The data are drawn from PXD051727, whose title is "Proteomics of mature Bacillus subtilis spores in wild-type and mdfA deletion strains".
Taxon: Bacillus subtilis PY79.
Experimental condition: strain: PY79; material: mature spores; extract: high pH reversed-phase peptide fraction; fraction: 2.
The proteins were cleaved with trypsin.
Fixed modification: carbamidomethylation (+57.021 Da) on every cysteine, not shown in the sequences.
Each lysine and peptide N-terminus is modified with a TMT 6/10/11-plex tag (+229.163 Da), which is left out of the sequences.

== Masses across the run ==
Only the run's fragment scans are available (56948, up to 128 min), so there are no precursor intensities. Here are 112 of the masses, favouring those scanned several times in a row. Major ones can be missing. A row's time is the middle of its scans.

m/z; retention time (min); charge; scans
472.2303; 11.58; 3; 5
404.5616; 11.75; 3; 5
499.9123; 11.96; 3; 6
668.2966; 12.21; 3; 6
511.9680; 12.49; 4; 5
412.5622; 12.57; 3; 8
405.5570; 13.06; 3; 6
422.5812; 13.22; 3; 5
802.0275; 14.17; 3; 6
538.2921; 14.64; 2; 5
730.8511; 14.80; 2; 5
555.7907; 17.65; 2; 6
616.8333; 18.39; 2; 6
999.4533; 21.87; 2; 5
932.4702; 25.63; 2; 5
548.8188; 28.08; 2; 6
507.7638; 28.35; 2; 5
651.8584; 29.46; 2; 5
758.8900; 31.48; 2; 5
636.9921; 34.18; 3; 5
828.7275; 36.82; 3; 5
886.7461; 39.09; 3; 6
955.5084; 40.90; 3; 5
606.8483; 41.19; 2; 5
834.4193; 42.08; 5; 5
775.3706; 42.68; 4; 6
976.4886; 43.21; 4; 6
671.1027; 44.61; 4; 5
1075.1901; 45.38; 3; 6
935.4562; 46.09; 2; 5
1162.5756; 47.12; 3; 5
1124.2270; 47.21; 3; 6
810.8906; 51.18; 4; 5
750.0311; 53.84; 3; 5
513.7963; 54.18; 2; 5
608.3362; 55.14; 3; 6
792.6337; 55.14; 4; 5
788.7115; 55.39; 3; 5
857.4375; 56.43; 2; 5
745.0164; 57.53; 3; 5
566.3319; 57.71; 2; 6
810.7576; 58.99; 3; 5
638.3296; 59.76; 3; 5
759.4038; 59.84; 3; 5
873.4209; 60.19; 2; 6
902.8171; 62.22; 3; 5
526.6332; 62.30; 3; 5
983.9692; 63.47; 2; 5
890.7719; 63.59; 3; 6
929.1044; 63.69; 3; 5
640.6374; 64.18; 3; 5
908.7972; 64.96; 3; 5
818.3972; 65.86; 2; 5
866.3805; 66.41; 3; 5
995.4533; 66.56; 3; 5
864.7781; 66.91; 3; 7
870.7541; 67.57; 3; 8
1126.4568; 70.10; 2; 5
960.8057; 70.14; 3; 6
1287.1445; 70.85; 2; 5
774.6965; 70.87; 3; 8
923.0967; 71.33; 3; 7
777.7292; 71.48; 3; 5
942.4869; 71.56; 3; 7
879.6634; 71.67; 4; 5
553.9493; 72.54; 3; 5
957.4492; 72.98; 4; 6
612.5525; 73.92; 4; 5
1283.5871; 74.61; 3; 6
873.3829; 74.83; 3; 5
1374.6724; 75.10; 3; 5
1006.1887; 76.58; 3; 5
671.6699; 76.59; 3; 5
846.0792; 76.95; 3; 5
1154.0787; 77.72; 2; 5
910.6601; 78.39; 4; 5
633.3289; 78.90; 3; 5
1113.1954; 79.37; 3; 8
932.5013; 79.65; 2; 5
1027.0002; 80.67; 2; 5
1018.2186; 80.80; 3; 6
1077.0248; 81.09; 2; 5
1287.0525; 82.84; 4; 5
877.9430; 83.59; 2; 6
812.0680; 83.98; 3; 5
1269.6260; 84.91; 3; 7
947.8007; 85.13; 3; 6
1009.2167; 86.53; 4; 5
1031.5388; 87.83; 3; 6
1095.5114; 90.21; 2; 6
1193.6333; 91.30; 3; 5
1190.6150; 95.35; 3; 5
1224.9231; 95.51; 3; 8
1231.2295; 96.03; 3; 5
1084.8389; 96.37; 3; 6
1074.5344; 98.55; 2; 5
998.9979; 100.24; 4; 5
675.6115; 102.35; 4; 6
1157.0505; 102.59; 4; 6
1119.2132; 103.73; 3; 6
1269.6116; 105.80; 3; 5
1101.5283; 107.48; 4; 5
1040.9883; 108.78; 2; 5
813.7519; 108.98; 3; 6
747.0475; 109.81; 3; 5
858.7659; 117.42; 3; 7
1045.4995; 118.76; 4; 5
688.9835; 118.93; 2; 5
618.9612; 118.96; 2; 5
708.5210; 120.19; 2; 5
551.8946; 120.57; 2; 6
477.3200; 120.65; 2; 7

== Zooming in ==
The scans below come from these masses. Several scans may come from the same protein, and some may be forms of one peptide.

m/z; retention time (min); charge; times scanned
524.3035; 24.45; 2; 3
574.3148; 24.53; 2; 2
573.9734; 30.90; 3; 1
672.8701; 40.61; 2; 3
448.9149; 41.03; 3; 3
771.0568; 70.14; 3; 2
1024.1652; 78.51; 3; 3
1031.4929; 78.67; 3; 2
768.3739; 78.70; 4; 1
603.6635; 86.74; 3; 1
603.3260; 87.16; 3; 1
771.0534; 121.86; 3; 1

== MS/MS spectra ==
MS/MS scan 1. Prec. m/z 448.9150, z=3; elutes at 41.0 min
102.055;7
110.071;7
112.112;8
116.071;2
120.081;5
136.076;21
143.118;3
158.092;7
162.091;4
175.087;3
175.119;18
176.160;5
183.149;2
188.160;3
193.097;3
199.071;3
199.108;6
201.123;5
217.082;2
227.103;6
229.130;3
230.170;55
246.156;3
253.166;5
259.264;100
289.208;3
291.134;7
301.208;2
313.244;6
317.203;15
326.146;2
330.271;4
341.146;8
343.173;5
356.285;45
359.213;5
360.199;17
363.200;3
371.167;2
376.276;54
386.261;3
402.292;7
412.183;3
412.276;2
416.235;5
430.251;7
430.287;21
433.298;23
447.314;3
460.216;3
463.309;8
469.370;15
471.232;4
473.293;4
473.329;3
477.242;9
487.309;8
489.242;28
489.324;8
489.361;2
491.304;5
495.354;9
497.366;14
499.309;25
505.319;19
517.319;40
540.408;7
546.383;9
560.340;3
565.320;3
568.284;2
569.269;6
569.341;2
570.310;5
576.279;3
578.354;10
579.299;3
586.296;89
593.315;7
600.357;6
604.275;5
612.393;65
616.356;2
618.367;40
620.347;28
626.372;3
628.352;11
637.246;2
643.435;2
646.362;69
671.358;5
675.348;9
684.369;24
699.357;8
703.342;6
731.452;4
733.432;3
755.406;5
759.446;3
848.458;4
Identified fragments:
m/z 175.119: y1
m/z 246.156: y2
m/z 360.199: y3
m/z 489.242: y4
m/z 586.296: y5
m/z 317.203: b1
m/z 430.287: b2
m/z 517.319: b3
m/z 646.362: b4
m/z 759.446: b5
m/z 158.092: y1-NH3
m/z 229.130: y2-NH3
m/z 343.173: y3-NH3
m/z 471.232: y4-H2O
m/z 568.284: y5-H2O
m/z 569.269: y5-NH3
m/z 412.276: b2-H2O
m/z 499.309: b3-H2O
m/z 628.352: b4-H2O
m/z 289.208: a1
m/z 402.292: a2
m/z 489.324: a3
m/z 618.367: a4
m/z 731.452: a5
m/z 341.146: int(PEN)
m/z 412.183: int(PENA)
m/z 102.055: imm(E)
m/z 230.170: cleaved tag
Sequences that fit:
1. SLSELPENAR | 99%

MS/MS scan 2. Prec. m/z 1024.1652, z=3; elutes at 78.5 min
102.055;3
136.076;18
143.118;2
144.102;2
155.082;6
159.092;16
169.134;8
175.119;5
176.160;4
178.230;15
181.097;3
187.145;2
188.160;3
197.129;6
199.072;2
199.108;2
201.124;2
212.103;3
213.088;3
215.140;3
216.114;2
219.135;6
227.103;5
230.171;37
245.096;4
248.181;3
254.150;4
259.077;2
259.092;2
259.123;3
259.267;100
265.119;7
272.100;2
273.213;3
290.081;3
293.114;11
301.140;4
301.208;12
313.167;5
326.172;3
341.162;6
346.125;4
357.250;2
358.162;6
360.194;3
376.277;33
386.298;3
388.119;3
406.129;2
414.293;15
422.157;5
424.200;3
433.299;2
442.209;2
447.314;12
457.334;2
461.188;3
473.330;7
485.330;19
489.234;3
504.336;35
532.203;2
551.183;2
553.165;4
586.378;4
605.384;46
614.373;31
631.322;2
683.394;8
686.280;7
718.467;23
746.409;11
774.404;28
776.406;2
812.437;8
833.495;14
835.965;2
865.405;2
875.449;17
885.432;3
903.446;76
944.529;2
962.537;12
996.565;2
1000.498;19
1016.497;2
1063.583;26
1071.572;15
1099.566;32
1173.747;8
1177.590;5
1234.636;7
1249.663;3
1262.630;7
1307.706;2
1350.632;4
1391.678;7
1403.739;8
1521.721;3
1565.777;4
Identified fragments:
m/z 376.277: y1
m/z 447.314: y2
m/z 504.336: y3
m/z 605.384: y4
m/z 718.467: y5
m/z 833.495: y6
m/z 962.537: y7
m/z 1063.583: y8
m/z 1249.663: y9
m/z 1403.739: y11
m/z 301.208: b1
m/z 414.293: b2
m/z 485.330: b3
m/z 614.373: b4
m/z 774.404: b5
m/z 903.446: b6
m/z 1000.498: b7
m/z 1099.566: b8
m/z 1262.630: b9
m/z 1391.678: b10
m/z 944.529: y7-H2O
m/z 885.432: b6-H2O
m/z 273.213: a1
m/z 386.298: a2
m/z 457.334: a3
m/z 586.378: a4
m/z 746.409: a5
m/z 875.449: a6
m/z 1071.572: a8
m/z 1234.636: a9
m/z 155.082: int(PG)
m/z 169.134: int(PV-CO)
m/z 187.145: int(IT-CO)
m/z 197.129: int(PV)
m/z 199.108: int(EP-CO)
m/z 215.140: int(IT)
m/z 227.103: int(EP)
m/z 245.096: int(M[Oxidation]P)
m/z 259.092: int(EE)
m/z 265.119: int(YE-CO)
m/z 290.081: int(EC)
m/z 293.114: int(YE)
m/z 326.172: int(EPV)
m/z 341.162: int(PGW)
m/z 346.125: int(TED)
m/z 358.162: int(EDI)
m/z 360.194: int(PVY)
m/z 388.119: int(EEM[Oxidation]-H2O)
m/z 406.129: int(EEM[Oxidation])
m/z 422.157: int(YEE)
m/z 442.209: int(PGWT)
m/z 489.234: int(EPVY)
m/z 532.203: int(WTED)
m/z 686.280: int(PGWTED)
m/z 102.055: imm(E)
m/z 136.076: imm(Y)
m/z 159.092: imm(W)
m/z 230.171: cleaved tag
Sequences that fit:
1. ALAECEPVYEEM[Oxidation]PGWTEDITGAK | 99%

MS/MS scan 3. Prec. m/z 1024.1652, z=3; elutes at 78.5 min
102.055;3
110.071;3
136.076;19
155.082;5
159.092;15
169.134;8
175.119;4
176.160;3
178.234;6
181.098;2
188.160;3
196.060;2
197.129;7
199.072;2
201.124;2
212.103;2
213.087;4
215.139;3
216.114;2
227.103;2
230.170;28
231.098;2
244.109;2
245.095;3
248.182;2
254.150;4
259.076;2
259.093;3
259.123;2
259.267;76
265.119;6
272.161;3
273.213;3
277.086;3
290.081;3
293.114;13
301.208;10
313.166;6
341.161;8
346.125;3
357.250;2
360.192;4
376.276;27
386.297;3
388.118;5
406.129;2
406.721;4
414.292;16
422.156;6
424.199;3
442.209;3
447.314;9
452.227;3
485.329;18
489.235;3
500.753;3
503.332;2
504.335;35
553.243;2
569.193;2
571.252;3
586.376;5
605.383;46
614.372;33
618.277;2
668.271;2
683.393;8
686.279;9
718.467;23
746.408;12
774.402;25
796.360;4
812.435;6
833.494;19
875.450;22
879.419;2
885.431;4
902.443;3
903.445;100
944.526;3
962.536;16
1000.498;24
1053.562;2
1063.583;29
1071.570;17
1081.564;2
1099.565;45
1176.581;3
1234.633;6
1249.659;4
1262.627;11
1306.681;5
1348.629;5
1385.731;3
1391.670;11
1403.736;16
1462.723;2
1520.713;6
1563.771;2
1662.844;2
Same precursor as scan 2 and at about the same time. Recurring here: scan 2's y3, y4, y5, y6, y7, y8, y9 and y11.
Identified fragments:
m/z 376.276: y1
m/z 447.314: y2
m/z 504.335: y3
m/z 605.383: y4
m/z 718.467: y5
m/z 833.494: y6
m/z 962.536: y7
m/z 1063.583: y8
m/z 1249.659: y9
m/z 1306.681: y10
m/z 1403.736: y11
m/z 301.208: b1
m/z 414.292: b2
m/z 485.329: b3
m/z 614.372: b4
m/z 774.402: b5
m/z 903.445: b6
m/z 1000.498: b7
m/z 1099.565: b8
m/z 1262.627: b9
m/z 1391.670: b10
m/z 1520.713: b11
m/z 944.526: y7-H2O
m/z 1385.731: y11-H2O
m/z 885.431: b6-H2O
m/z 1081.564: b8-H2O
m/z 273.213: a1
m/z 386.297: a2
m/z 586.376: a4
m/z 746.408: a5
m/z 875.450: a6
m/z 1071.570: a8
m/z 1234.633: a9
m/z 155.082: int(PG)
m/z 169.134: int(PV-CO)
m/z 197.129: int(PV)
m/z 213.087: int(TE-H2O)
m/z 215.139: int(IT)
m/z 216.114: int(GW-CO)
m/z 227.103: int(EP)
m/z 231.098: int(TE)
m/z 244.109: int(GW)
m/z 245.095: int(M[Oxidation]P)
m/z 254.150: int(ITG-H2O)
m/z 259.076: int(EM[Oxidation]-H2O)
m/z 259.093: int(EE)
m/z 265.119: int(YE-CO)
m/z 272.161: int(ITG)
m/z 277.086: int(EM[Oxidation])
m/z 290.081: int(EC)
m/z 293.114: int(YE)
m/z 341.161: int(PGW)
m/z 346.125: int(TED)
m/z 360.192: int(PVY)
m/z 388.118: int(EEM[Oxidation]-H2O)
m/z 406.129: int(EEM[Oxidation])
m/z 422.156: int(YEE)
m/z 442.209: int(PGWT)
m/z 489.235: int(EPVY)
m/z 569.193: int(YEEM[Oxidation])
m/z 571.252: int(PGWTE)
m/z 618.277: int(PVYEE)
m/z 686.279: int(PGWTED)
m/z 102.055: imm(E)
m/z 136.076: imm(Y)
m/z 159.092: imm(W)
m/z 230.170: cleaved tag
Sequences that fit:
1. ALAECEPVYEEM[Oxidation]PGWTEDITGAK | 99%

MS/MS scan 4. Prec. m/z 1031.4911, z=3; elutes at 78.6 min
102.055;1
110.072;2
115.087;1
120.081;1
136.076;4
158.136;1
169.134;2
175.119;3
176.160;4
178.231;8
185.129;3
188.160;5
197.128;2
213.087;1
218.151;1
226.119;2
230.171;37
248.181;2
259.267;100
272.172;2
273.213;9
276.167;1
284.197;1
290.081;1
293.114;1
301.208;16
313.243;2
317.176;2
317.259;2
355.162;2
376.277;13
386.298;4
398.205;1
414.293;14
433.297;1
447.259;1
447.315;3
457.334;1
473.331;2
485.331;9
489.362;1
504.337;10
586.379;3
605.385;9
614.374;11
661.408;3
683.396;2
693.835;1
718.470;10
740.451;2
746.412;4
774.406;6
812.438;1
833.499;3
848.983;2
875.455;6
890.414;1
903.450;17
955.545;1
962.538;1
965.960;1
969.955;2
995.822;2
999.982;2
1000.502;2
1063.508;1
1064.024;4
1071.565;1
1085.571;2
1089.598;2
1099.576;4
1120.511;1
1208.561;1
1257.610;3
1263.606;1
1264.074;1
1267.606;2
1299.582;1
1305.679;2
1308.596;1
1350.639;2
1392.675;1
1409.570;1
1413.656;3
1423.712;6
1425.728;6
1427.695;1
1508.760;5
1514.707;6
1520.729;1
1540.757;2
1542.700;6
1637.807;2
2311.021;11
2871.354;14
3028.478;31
Against scan 2, this peptide measures about 21.98 Da heavier. Shared peaks include scan 2's b7, b8, y1, y2, y3, y4, y5 and y6. Shifted by that mass: that scan's y8 to 1085.571, y11 to 1425.728.
Identified fragments:
m/z 376.277: y1
m/z 447.315: y2
m/z 504.337: y3
m/z 605.385: y4
m/z 718.470: y5
m/z 833.499: y6
m/z 1085.571: y8
m/z 1425.728: y11
m/z 301.208: b1
m/z 414.293: b2
m/z 485.331: b3
m/z 614.374: b4
m/z 774.406: b5
m/z 903.450: b6
m/z 1000.502: b7
m/z 1099.576: b8
m/z 1520.729: b11
m/z 1508.760: y12-CH4SO
m/z 1637.807: y13-CH4SO
m/z 2311.021: b18-CH4SO
m/z 273.213: a1
m/z 386.298: a2
m/z 457.334: a3
m/z 586.379: a4
m/z 746.412: a5
m/z 875.455: a6
m/z 102.055: imm(E)
m/z 136.076: imm(Y)
m/z 230.171: cleaved tag
Sequences that fit:
1. ALAECEPVYEEM[Oxidation]PGWTEDITGAK and a sodium ion in place of a proton (+21.982 Da), position not fixed by the fragments | 85%

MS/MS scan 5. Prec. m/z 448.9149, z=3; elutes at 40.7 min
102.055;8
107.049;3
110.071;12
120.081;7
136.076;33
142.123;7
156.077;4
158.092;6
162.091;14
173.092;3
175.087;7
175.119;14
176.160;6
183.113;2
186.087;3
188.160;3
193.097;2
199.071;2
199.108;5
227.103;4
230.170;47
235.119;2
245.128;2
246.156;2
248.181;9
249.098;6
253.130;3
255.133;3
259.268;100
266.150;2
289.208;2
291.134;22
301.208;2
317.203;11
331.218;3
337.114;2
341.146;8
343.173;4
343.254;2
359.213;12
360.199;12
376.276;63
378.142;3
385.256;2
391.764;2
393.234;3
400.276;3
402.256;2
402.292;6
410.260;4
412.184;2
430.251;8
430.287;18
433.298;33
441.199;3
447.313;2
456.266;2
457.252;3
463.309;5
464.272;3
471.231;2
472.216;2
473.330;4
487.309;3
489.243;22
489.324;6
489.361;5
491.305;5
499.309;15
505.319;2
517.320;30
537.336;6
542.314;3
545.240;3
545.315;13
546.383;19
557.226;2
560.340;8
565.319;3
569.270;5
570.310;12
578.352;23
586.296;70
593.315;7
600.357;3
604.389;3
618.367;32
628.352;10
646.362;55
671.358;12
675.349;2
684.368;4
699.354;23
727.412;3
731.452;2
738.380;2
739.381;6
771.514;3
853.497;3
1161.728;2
The same precursor as scan 1 and at about the same time. The peaks in common include scan 1's b2, b3, b4, y1, y2, y3, y4 and y5.
Identified fragments:
m/z 175.119: y1
m/z 246.156: y2
m/z 360.199: y3
m/z 489.243: y4
m/z 245.128: y4++
m/z 586.296: y5
m/z 317.203: b1
m/z 430.287: b2
m/z 517.320: b3
m/z 646.362: b4
m/z 158.092: y1-NH3
m/z 343.173: y3-NH3
m/z 471.231: y4-H2O
m/z 472.216: y4-NH3
m/z 569.270: y5-NH3
m/z 499.309: b3-H2O
m/z 628.352: b4-H2O
m/z 289.208: a1
m/z 402.292: a2
m/z 489.324: a3
m/z 618.367: a4
m/z 341.146: int(PEN)
m/z 412.184: int(PENA)
m/z 102.055: imm(E)
m/z 230.170: cleaved tag
Sequences that fit:
1. SLSELPENAR | 99%

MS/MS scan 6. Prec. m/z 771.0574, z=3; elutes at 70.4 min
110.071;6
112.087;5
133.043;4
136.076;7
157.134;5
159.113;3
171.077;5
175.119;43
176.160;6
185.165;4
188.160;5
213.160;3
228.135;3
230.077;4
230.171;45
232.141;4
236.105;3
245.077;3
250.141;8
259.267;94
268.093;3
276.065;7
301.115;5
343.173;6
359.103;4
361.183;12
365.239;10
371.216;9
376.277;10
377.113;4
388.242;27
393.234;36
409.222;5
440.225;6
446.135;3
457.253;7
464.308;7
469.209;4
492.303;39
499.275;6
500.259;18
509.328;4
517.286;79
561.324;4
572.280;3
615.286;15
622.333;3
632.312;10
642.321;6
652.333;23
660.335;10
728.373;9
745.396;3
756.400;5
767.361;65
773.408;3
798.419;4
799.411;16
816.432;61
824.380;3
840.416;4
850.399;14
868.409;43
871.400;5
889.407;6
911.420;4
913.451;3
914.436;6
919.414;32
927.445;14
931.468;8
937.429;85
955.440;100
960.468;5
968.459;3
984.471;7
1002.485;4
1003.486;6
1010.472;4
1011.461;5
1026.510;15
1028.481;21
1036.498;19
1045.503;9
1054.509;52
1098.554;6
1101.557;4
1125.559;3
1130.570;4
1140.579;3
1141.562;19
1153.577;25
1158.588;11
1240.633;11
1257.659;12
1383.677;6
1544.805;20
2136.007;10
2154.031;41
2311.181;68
Identified fragments:
m/z 175.119: y1
m/z 388.242: y3
m/z 517.286: y4
m/z 632.312: y5
m/z 745.396: y6
m/z 816.432: y7
m/z 931.468: y8
m/z 1045.503: y9
m/z 1158.588: y10
m/z 1257.659: y11
m/z 1544.805: y14
m/z 393.234: b1
m/z 492.303: b2
m/z 652.333: b3
m/z 767.361: b4
m/z 868.409: b5
m/z 955.440: b6
m/z 1054.509: b7
m/z 1153.577: b8
m/z 371.216: y3-NH3
m/z 499.275: y4-H2O
m/z 500.259: y4-NH3
m/z 250.141: y4-H2O++
m/z 615.286: y5-NH3
m/z 728.373: y6-NH3
m/z 798.419: y7-H2O
m/z 799.411: y7-NH3
m/z 913.451: y8-H2O
m/z 914.436: y8-NH3
m/z 1028.481: y9-NH3
m/z 1140.579: y10-H2O
m/z 1141.562: y10-NH3
m/z 1240.633: y11-NH3
m/z 850.399: b5-H2O
m/z 937.429: b6-H2O
m/z 1036.498: b7-H2O
m/z 365.239: a1
m/z 464.308: a2
m/z 840.416: a5
m/z 927.445: a6
m/z 1026.510: a7
m/z 185.165: int(VL-CO)
m/z 213.160: int(VL)
m/z 228.135: int(LN)
m/z 230.077: int(ND)
m/z 245.077: int(DE)
m/z 276.065: int(CD)
m/z 301.115: int(NDA)
m/z 343.173: int(EGR)
m/z 359.103: int(CDT-H2O)
m/z 377.113: int(CDT)
m/z 112.087: imm(R-NH3)
m/z 133.043: imm(C(cam))
m/z 136.076: imm(Y)
m/z 230.171: cleaved tag
Sequences that fit:
1. YVCDTSVVLNDALDEGRR | 99%

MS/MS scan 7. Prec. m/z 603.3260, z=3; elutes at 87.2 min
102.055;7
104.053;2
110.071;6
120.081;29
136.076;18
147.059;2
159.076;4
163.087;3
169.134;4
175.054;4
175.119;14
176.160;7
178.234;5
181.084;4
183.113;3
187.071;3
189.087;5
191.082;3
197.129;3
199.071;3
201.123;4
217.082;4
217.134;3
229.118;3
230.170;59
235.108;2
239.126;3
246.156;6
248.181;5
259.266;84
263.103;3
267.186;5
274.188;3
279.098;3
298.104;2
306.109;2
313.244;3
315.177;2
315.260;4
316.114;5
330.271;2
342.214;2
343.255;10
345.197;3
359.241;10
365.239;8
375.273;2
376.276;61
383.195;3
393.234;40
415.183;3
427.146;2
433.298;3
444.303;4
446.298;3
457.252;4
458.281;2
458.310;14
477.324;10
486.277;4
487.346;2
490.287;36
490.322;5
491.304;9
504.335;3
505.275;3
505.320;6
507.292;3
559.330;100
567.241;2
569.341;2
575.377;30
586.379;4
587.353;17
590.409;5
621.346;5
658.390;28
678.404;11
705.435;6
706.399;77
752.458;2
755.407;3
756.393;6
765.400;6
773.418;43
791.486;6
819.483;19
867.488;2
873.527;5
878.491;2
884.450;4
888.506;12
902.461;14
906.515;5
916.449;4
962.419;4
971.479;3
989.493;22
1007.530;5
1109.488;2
Identified fragments:
m/z 175.119: y1
m/z 246.156: y2
m/z 359.241: y3
m/z 458.310: y4
m/z 587.353: y5
m/z 658.390: y6
m/z 773.418: y7
m/z 902.461: y8
m/z 989.493: y9
m/z 343.255: b1
m/z 444.303: b2
m/z 559.330: b3
m/z 706.399: b4
m/z 819.483: b5
m/z 906.515: b6
m/z 342.214: y3-NH3
m/z 569.341: y5-H2O
m/z 755.407: y7-H2O
m/z 756.393: y7-NH3
m/z 884.450: y8-H2O
m/z 971.479: y9-H2O
m/z 888.506: b6-H2O
m/z 315.260: a1
m/z 678.404: a4
m/z 791.486: a5
m/z 159.076: int(N[Deamidated]A-CO)
m/z 183.113: int(LS-H2O)
m/z 187.071: int(N[Deamidated]A)
m/z 189.087: int(TD-CO)
m/z 199.071: int(TD-H2O)
m/z 201.123: int(LS)
m/z 217.082: int(TD)
m/z 229.118: int(EV)
m/z 235.108: int(DF-CO)
m/z 263.103: int(DF)
m/z 298.104: int(EN[Deamidated]A-H2O)
m/z 316.114: int(EN[Deamidated]A)
m/z 415.183: int(N[Deamidated]AEV)
m/z 102.055: imm(E)
m/z 120.081: imm(F)
m/z 230.170: cleaved tag
Sequences that fit:
1. ITDFLSEN[Deamidated]AEVIAR | 99%

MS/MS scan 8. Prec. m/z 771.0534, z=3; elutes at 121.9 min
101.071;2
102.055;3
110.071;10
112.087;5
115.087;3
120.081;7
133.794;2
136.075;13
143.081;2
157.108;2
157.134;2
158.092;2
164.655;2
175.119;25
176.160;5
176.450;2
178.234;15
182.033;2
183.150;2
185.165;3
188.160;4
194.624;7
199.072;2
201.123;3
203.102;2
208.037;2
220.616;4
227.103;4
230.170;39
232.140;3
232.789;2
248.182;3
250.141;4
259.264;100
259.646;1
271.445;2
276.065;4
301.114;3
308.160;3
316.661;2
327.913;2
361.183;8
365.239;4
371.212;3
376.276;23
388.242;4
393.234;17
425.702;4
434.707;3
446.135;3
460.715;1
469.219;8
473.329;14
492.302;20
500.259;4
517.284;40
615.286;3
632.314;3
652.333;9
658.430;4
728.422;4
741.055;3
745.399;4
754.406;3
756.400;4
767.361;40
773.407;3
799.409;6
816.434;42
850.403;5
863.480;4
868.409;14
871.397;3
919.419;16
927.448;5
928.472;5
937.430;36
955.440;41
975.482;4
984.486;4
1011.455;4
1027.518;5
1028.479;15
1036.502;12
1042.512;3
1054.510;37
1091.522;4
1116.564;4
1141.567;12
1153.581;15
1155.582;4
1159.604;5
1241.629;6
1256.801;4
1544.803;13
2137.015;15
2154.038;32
The same precursor as scan 6, but 51 min later. The peaks in common include that scan's b8, y1, y3, y4, y5, y6, y7 and y14.
Identified fragments:
m/z 175.119: y1
m/z 388.242: y3
m/z 194.624: y3++
m/z 517.284: y4
m/z 632.314: y5
m/z 316.661: y5++
m/z 745.399: y6
m/z 816.434: y7
m/z 1544.803: y14
m/z 393.234: b1
m/z 492.302: b2
m/z 652.333: b3
m/z 767.361: b4
m/z 868.409: b5
m/z 955.440: b6
m/z 1054.510: b7
m/z 1153.581: b8
m/z 157.108: y1-H2O
m/z 158.092: y1-NH3
m/z 371.212: y3-NH3
m/z 500.259: y4-NH3
m/z 250.141: y4-H2O++
m/z 615.286: y5-NH3
m/z 799.409: y7-NH3
m/z 1028.479: y9-NH3
m/z 1141.567: y10-NH3
m/z 850.403: b5-H2O
m/z 937.430: b6-H2O
m/z 1036.502: b7-H2O
m/z 365.239: a1
m/z 927.448: a6
m/z 276.065: int(CD)
m/z 301.114: int(NDA)
m/z 102.055: imm(E)
m/z 112.087: imm(R-NH3)
m/z 136.075: imm(Y)
m/z 230.170: cleaved tag
Sequences that fit:
1. YVCDTSVVLNDALDEGRR | 99%

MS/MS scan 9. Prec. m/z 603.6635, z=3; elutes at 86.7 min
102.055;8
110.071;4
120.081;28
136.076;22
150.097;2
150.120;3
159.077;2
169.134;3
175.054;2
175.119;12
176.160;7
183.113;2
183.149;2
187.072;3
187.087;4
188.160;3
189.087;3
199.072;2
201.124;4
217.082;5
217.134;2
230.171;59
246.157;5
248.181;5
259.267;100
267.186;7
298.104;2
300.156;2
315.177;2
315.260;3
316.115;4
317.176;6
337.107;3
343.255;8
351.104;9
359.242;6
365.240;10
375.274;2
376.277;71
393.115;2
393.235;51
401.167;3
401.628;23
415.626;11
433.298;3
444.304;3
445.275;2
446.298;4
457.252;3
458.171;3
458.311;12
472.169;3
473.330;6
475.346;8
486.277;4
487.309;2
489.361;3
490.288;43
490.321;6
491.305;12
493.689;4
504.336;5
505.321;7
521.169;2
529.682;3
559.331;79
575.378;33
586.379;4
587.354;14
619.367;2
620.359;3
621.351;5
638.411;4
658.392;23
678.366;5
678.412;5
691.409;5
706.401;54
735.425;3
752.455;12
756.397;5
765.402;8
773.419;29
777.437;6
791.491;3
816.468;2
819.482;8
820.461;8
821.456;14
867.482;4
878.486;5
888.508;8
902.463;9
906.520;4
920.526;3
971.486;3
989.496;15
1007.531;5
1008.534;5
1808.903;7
Identified fragments:
m/z 175.119: y1
m/z 246.157: y2
m/z 359.242: y3
m/z 458.311: y4
m/z 587.354: y5
m/z 658.392: y6
m/z 773.419: y7
m/z 902.463: y8
m/z 989.496: y9
m/z 343.255: b1
m/z 444.304: b2
m/z 559.331: b3
m/z 706.401: b4
m/z 819.482: b5
m/z 906.520: b6
m/z 756.397: y7-NH3
m/z 971.486: y9-H2O
m/z 888.508: b6-H2O
m/z 315.260: a1
m/z 791.491: a5
m/z 298.104: int(EN[Deamidated]A-H2O)
m/z 300.156: int(AEV)
m/z 316.115: int(EN[Deamidated]A)
m/z 102.055: imm(E)
m/z 120.081: imm(F)
m/z 230.171: cleaved tag
Sequences that fit:
1. ITDFLSEN[Deamidated]AEVIAR at M+1 | 90%

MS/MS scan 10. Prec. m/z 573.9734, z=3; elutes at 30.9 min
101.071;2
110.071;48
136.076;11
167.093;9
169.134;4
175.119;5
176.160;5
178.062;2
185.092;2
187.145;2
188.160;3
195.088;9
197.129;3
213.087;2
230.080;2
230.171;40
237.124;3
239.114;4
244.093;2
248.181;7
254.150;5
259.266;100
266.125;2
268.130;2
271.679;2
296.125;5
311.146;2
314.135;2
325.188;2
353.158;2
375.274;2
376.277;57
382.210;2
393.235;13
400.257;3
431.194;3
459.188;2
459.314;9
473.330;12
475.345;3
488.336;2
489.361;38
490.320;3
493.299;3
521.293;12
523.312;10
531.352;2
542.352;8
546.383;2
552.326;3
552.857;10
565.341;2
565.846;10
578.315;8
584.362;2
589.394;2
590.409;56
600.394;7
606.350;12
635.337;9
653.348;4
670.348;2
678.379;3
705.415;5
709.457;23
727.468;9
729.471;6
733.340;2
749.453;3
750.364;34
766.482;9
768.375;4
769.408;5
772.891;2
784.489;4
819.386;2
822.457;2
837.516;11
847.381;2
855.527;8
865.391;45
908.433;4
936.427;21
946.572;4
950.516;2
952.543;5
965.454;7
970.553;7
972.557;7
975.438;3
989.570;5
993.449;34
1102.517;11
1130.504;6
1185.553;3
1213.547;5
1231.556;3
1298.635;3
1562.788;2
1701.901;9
Identified fragments:
m/z 376.277: y1
m/z 489.361: y2
m/z 590.409: y3
m/z 727.468: y4
m/z 784.489: y5
m/z 855.527: y6
m/z 970.553: y7
m/z 393.235: b1
m/z 521.293: b2
m/z 578.315: b3
m/z 635.337: b4
m/z 750.364: b5
m/z 865.391: b6
m/z 936.427: b7
m/z 993.449: b8
m/z 1130.504: b9
m/z 1231.556: b10
m/z 709.457: y4-H2O
m/z 766.482: y5-H2O
m/z 837.516: y6-H2O
m/z 952.543: y7-H2O
m/z 733.340: b5-NH3
m/z 847.381: b6-H2O
m/z 975.438: b8-H2O
m/z 1213.547: b10-H2O
m/z 493.299: a2
m/z 908.433: a7
m/z 965.454: a8
m/z 1102.517: a9
m/z 167.093: int(GH-CO)
m/z 195.088: int(GH)
m/z 239.114: int(HT)
m/z 244.093: int(N[Deamidated]AG)
m/z 266.125: int(AGH)
m/z 101.071: imm(Q)
m/z 110.071: imm(H)
m/z 136.076: imm(Y)
m/z 230.171: cleaved tag
Sequences that fit:
1. YQGGN[Deamidated]N[Deamidated]AGHTIK | 99%

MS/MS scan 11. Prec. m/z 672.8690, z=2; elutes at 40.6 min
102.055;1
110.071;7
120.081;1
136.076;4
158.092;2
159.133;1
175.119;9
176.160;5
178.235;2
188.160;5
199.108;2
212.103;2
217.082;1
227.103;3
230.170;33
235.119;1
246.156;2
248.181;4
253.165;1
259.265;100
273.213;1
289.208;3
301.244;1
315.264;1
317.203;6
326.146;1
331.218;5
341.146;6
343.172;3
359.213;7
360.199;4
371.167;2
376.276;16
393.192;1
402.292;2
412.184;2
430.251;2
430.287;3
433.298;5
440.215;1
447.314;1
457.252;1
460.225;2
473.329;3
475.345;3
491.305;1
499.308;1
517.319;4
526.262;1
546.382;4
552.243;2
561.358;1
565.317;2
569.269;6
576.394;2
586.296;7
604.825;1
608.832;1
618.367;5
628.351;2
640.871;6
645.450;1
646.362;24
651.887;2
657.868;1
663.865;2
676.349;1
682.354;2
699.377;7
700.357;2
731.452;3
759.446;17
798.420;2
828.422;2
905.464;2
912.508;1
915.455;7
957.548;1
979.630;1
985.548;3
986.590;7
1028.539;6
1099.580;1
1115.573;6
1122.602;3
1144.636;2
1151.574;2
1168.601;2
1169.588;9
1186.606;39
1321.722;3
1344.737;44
Same neutral mass as scan 1, at another charge and at about the same time. Recurring here: that scan's b2, b3, b4, b5, y1, y2, y3 and y5.
Identified fragments:
m/z 175.119: y1
m/z 246.156: y2
m/z 360.199: y3
m/z 586.296: y5
m/z 699.377: y6
m/z 828.422: y7
m/z 915.455: y8
m/z 1028.539: y9
m/z 317.203: b1
m/z 430.287: b2
m/z 517.319: b3
m/z 646.362: b4
m/z 759.446: b5
m/z 985.548: b7
m/z 1099.580: b8
m/z 158.092: y1-NH3
m/z 343.172: y3-NH3
m/z 569.269: y5-NH3
m/z 682.354: y6-NH3
m/z 499.308: b3-H2O
m/z 628.351: b4-H2O
m/z 289.208: a1
m/z 402.292: a2
m/z 618.367: a4
m/z 731.452: a5
m/z 957.548: a7
m/z 663.865: prec-H2O++
m/z 1344.737: prec
m/z 341.146: int(PEN)
m/z 412.184: int(PENA)
m/z 102.055: imm(E)
m/z 230.170: cleaved tag
Sequences that fit:
1. SLSELPENAR | 99%

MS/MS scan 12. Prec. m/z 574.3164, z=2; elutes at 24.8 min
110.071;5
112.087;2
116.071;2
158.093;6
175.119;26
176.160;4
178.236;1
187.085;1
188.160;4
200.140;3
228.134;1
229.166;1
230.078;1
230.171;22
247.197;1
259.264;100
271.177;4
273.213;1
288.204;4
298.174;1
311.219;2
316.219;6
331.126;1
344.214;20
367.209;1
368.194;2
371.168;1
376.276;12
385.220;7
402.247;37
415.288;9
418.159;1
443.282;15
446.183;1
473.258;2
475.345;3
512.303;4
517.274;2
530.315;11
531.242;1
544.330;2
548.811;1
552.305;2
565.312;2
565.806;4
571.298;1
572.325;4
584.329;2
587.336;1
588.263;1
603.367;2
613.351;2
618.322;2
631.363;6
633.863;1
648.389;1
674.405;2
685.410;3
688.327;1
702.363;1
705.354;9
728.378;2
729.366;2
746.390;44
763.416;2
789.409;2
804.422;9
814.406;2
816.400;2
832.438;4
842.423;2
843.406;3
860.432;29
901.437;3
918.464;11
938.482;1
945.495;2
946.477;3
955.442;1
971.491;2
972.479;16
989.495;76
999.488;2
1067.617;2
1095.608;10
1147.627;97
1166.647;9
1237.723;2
Identified fragments:
m/z 175.119: y1
m/z 288.204: y2
m/z 402.247: y3
m/z 517.274: y4
m/z 618.322: y5
m/z 705.354: y6
m/z 804.422: y7
m/z 344.214: b1
m/z 443.282: b2
m/z 530.315: b3
m/z 631.363: b4
m/z 746.390: b5
m/z 860.432: b6
m/z 158.093: y1-NH3
m/z 271.177: y2-NH3
m/z 385.220: y3-NH3
m/z 688.327: y6-NH3
m/z 512.303: b3-H2O
m/z 613.351: b4-H2O
m/z 728.378: b5-H2O
m/z 729.366: b5-NH3
m/z 842.423: b6-H2O
m/z 843.406: b6-NH3
m/z 316.219: a1
m/z 415.288: a2
m/z 603.367: a4
m/z 832.438: a6
m/z 565.312: prec-H2O++
m/z 565.806: prec-NH3++
m/z 1147.627: prec
m/z 331.126: int(TDN)
m/z 418.159: int(STDN)
m/z 112.087: imm(R-NH3)
m/z 230.171: cleaved tag
Sequences that fit:
1. NVSTDNLR | 99%

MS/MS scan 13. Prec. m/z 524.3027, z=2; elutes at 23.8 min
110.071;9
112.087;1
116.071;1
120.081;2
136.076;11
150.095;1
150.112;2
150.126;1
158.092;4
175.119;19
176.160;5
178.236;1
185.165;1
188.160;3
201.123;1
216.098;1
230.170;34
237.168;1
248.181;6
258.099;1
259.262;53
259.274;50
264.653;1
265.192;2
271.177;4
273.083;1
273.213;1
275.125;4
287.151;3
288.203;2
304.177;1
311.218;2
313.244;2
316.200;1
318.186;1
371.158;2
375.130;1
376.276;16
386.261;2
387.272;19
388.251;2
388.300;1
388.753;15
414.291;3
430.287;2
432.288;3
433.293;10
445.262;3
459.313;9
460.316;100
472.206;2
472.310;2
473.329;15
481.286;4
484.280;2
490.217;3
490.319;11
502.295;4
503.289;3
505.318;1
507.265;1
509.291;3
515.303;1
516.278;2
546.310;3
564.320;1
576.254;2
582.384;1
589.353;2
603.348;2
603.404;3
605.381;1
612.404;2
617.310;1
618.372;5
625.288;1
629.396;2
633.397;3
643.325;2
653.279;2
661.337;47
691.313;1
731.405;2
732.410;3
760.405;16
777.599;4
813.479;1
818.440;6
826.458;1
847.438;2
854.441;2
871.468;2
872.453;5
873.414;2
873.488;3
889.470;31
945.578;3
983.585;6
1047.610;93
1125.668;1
Identified fragments:
m/z 175.119: y1
m/z 288.203: y2
m/z 387.272: y3
m/z 502.295: y4
m/z 603.348: y5
m/z 731.405: y6
m/z 445.262: b2
m/z 546.310: b3
m/z 661.337: b4
m/z 760.405: b5
m/z 873.488: b6
m/z 158.092: y1-NH3
m/z 271.177: y2-NH3
m/z 643.325: b4-H2O
m/z 732.410: a5
m/z 515.303: prec-H2O++
m/z 112.087: imm(R-NH3)
m/z 230.170: cleaved tag
Sequences that fit:
1. SQTN[Deamidated]VLR | 99%

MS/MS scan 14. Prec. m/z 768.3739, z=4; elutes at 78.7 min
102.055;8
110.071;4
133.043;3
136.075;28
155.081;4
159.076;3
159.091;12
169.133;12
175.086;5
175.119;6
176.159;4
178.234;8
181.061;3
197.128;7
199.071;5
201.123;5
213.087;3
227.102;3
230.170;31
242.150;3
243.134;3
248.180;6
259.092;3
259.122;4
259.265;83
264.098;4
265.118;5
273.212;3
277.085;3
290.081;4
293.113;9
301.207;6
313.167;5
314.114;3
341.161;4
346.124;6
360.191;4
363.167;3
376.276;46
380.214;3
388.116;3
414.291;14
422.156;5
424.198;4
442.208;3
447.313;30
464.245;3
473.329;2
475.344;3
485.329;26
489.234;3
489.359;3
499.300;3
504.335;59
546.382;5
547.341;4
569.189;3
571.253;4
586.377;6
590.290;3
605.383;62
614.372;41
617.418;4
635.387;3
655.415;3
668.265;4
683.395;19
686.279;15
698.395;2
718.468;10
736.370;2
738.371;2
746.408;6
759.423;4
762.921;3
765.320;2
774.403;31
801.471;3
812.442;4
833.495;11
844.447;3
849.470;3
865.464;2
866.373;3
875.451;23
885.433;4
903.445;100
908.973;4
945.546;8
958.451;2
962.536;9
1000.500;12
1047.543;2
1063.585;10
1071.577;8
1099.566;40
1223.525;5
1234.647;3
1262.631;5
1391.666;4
The same neutral mass as scan 2, in a different charge state and at about the same time. Recurring here: that scan's y1, y2, y3, y4, y5, y6, y7 and y8.
Identified fragments:
m/z 376.276: y1
m/z 447.313: y2
m/z 504.335: y3
m/z 605.383: y4
m/z 718.468: y5
m/z 833.495: y6
m/z 962.536: y7
m/z 1063.585: y8
m/z 301.207: b1
m/z 414.291: b2
m/z 485.329: b3
m/z 614.372: b4
m/z 774.403: b5
m/z 903.445: b6
m/z 1000.500: b7
m/z 1099.566: b8
m/z 1262.631: b9
m/z 1391.666: b10
m/z 885.433: b6-H2O
m/z 273.212: a1
m/z 586.377: a4
m/z 746.408: a5
m/z 875.451: a6
m/z 1071.577: a8
m/z 155.081: int(PG)
m/z 159.076: int(TG)
m/z 169.133: int(PV-CO)
m/z 197.128: int(PV)
m/z 227.102: int(EP)
m/z 259.092: int(EE)
m/z 265.118: int(YE-CO)
m/z 277.085: int(EM[Oxidation])
m/z 290.081: int(EC)
m/z 293.113: int(YE)
m/z 341.161: int(PGW)
m/z 346.124: int(TED)
m/z 360.191: int(PVY)
m/z 422.156: int(YEE)
m/z 442.208: int(PGWT)
m/z 489.234: int(EPVY)
m/z 569.189: int(YEEM[Oxidation])
m/z 571.253: int(PGWTE)
m/z 686.279: int(PGWTED)
m/z 102.055: imm(E)
m/z 133.043: imm(C(cam))
m/z 136.075: imm(Y)
m/z 159.091: imm(W)
m/z 230.170: cleaved tag
Sequences that fit:
1. ALAECEPVYEEM[Oxidation]PGWTEDITGAK | 98%

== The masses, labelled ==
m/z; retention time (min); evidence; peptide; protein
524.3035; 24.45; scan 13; SQTN[Deamidated]VLR; purA
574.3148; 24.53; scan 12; NVSTDNLR; purA
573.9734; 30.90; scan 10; YQGGN[Deamidated]N[Deamidated]AGHTIK; purA
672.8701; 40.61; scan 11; SLSELPENAR; purA
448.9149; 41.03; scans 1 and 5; SLSELPENAR; purA
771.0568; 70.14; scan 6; YVCDTSVVLNDALDEGRR; purA
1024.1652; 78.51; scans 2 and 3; ALAECEPVYEEM[Oxidation]PGWTEDITGAK; purA
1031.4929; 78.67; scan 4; ALAECEPVYEEM[Oxidation]PGWTEDITGAK and a sodium ion in place of a proton (+21.982 Da), position not fixed by the fragments; purA
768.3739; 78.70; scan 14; ALAECEPVYEEM[Oxidation]PGWTEDITGAK; purA
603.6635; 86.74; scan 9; ITDFLSEN[Deamidated]AEVIAR at M+1; purA
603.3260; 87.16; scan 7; ITDFLSEN[Deamidated]AEVIAR; purA
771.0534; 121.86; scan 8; YVCDTSVVLNDALDEGRR; purA

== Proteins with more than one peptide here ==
- Scans 1, 2, 3, 4, 5, 6, 7, 8, 9, 10, 11, 12, 13 and 14: 7 peptides of Adenylosuccinate synthetase (purA, P29726). These scans cover residues 19-44, 90-97, 199-216, 362-394 and 418-424 of its 430 residues.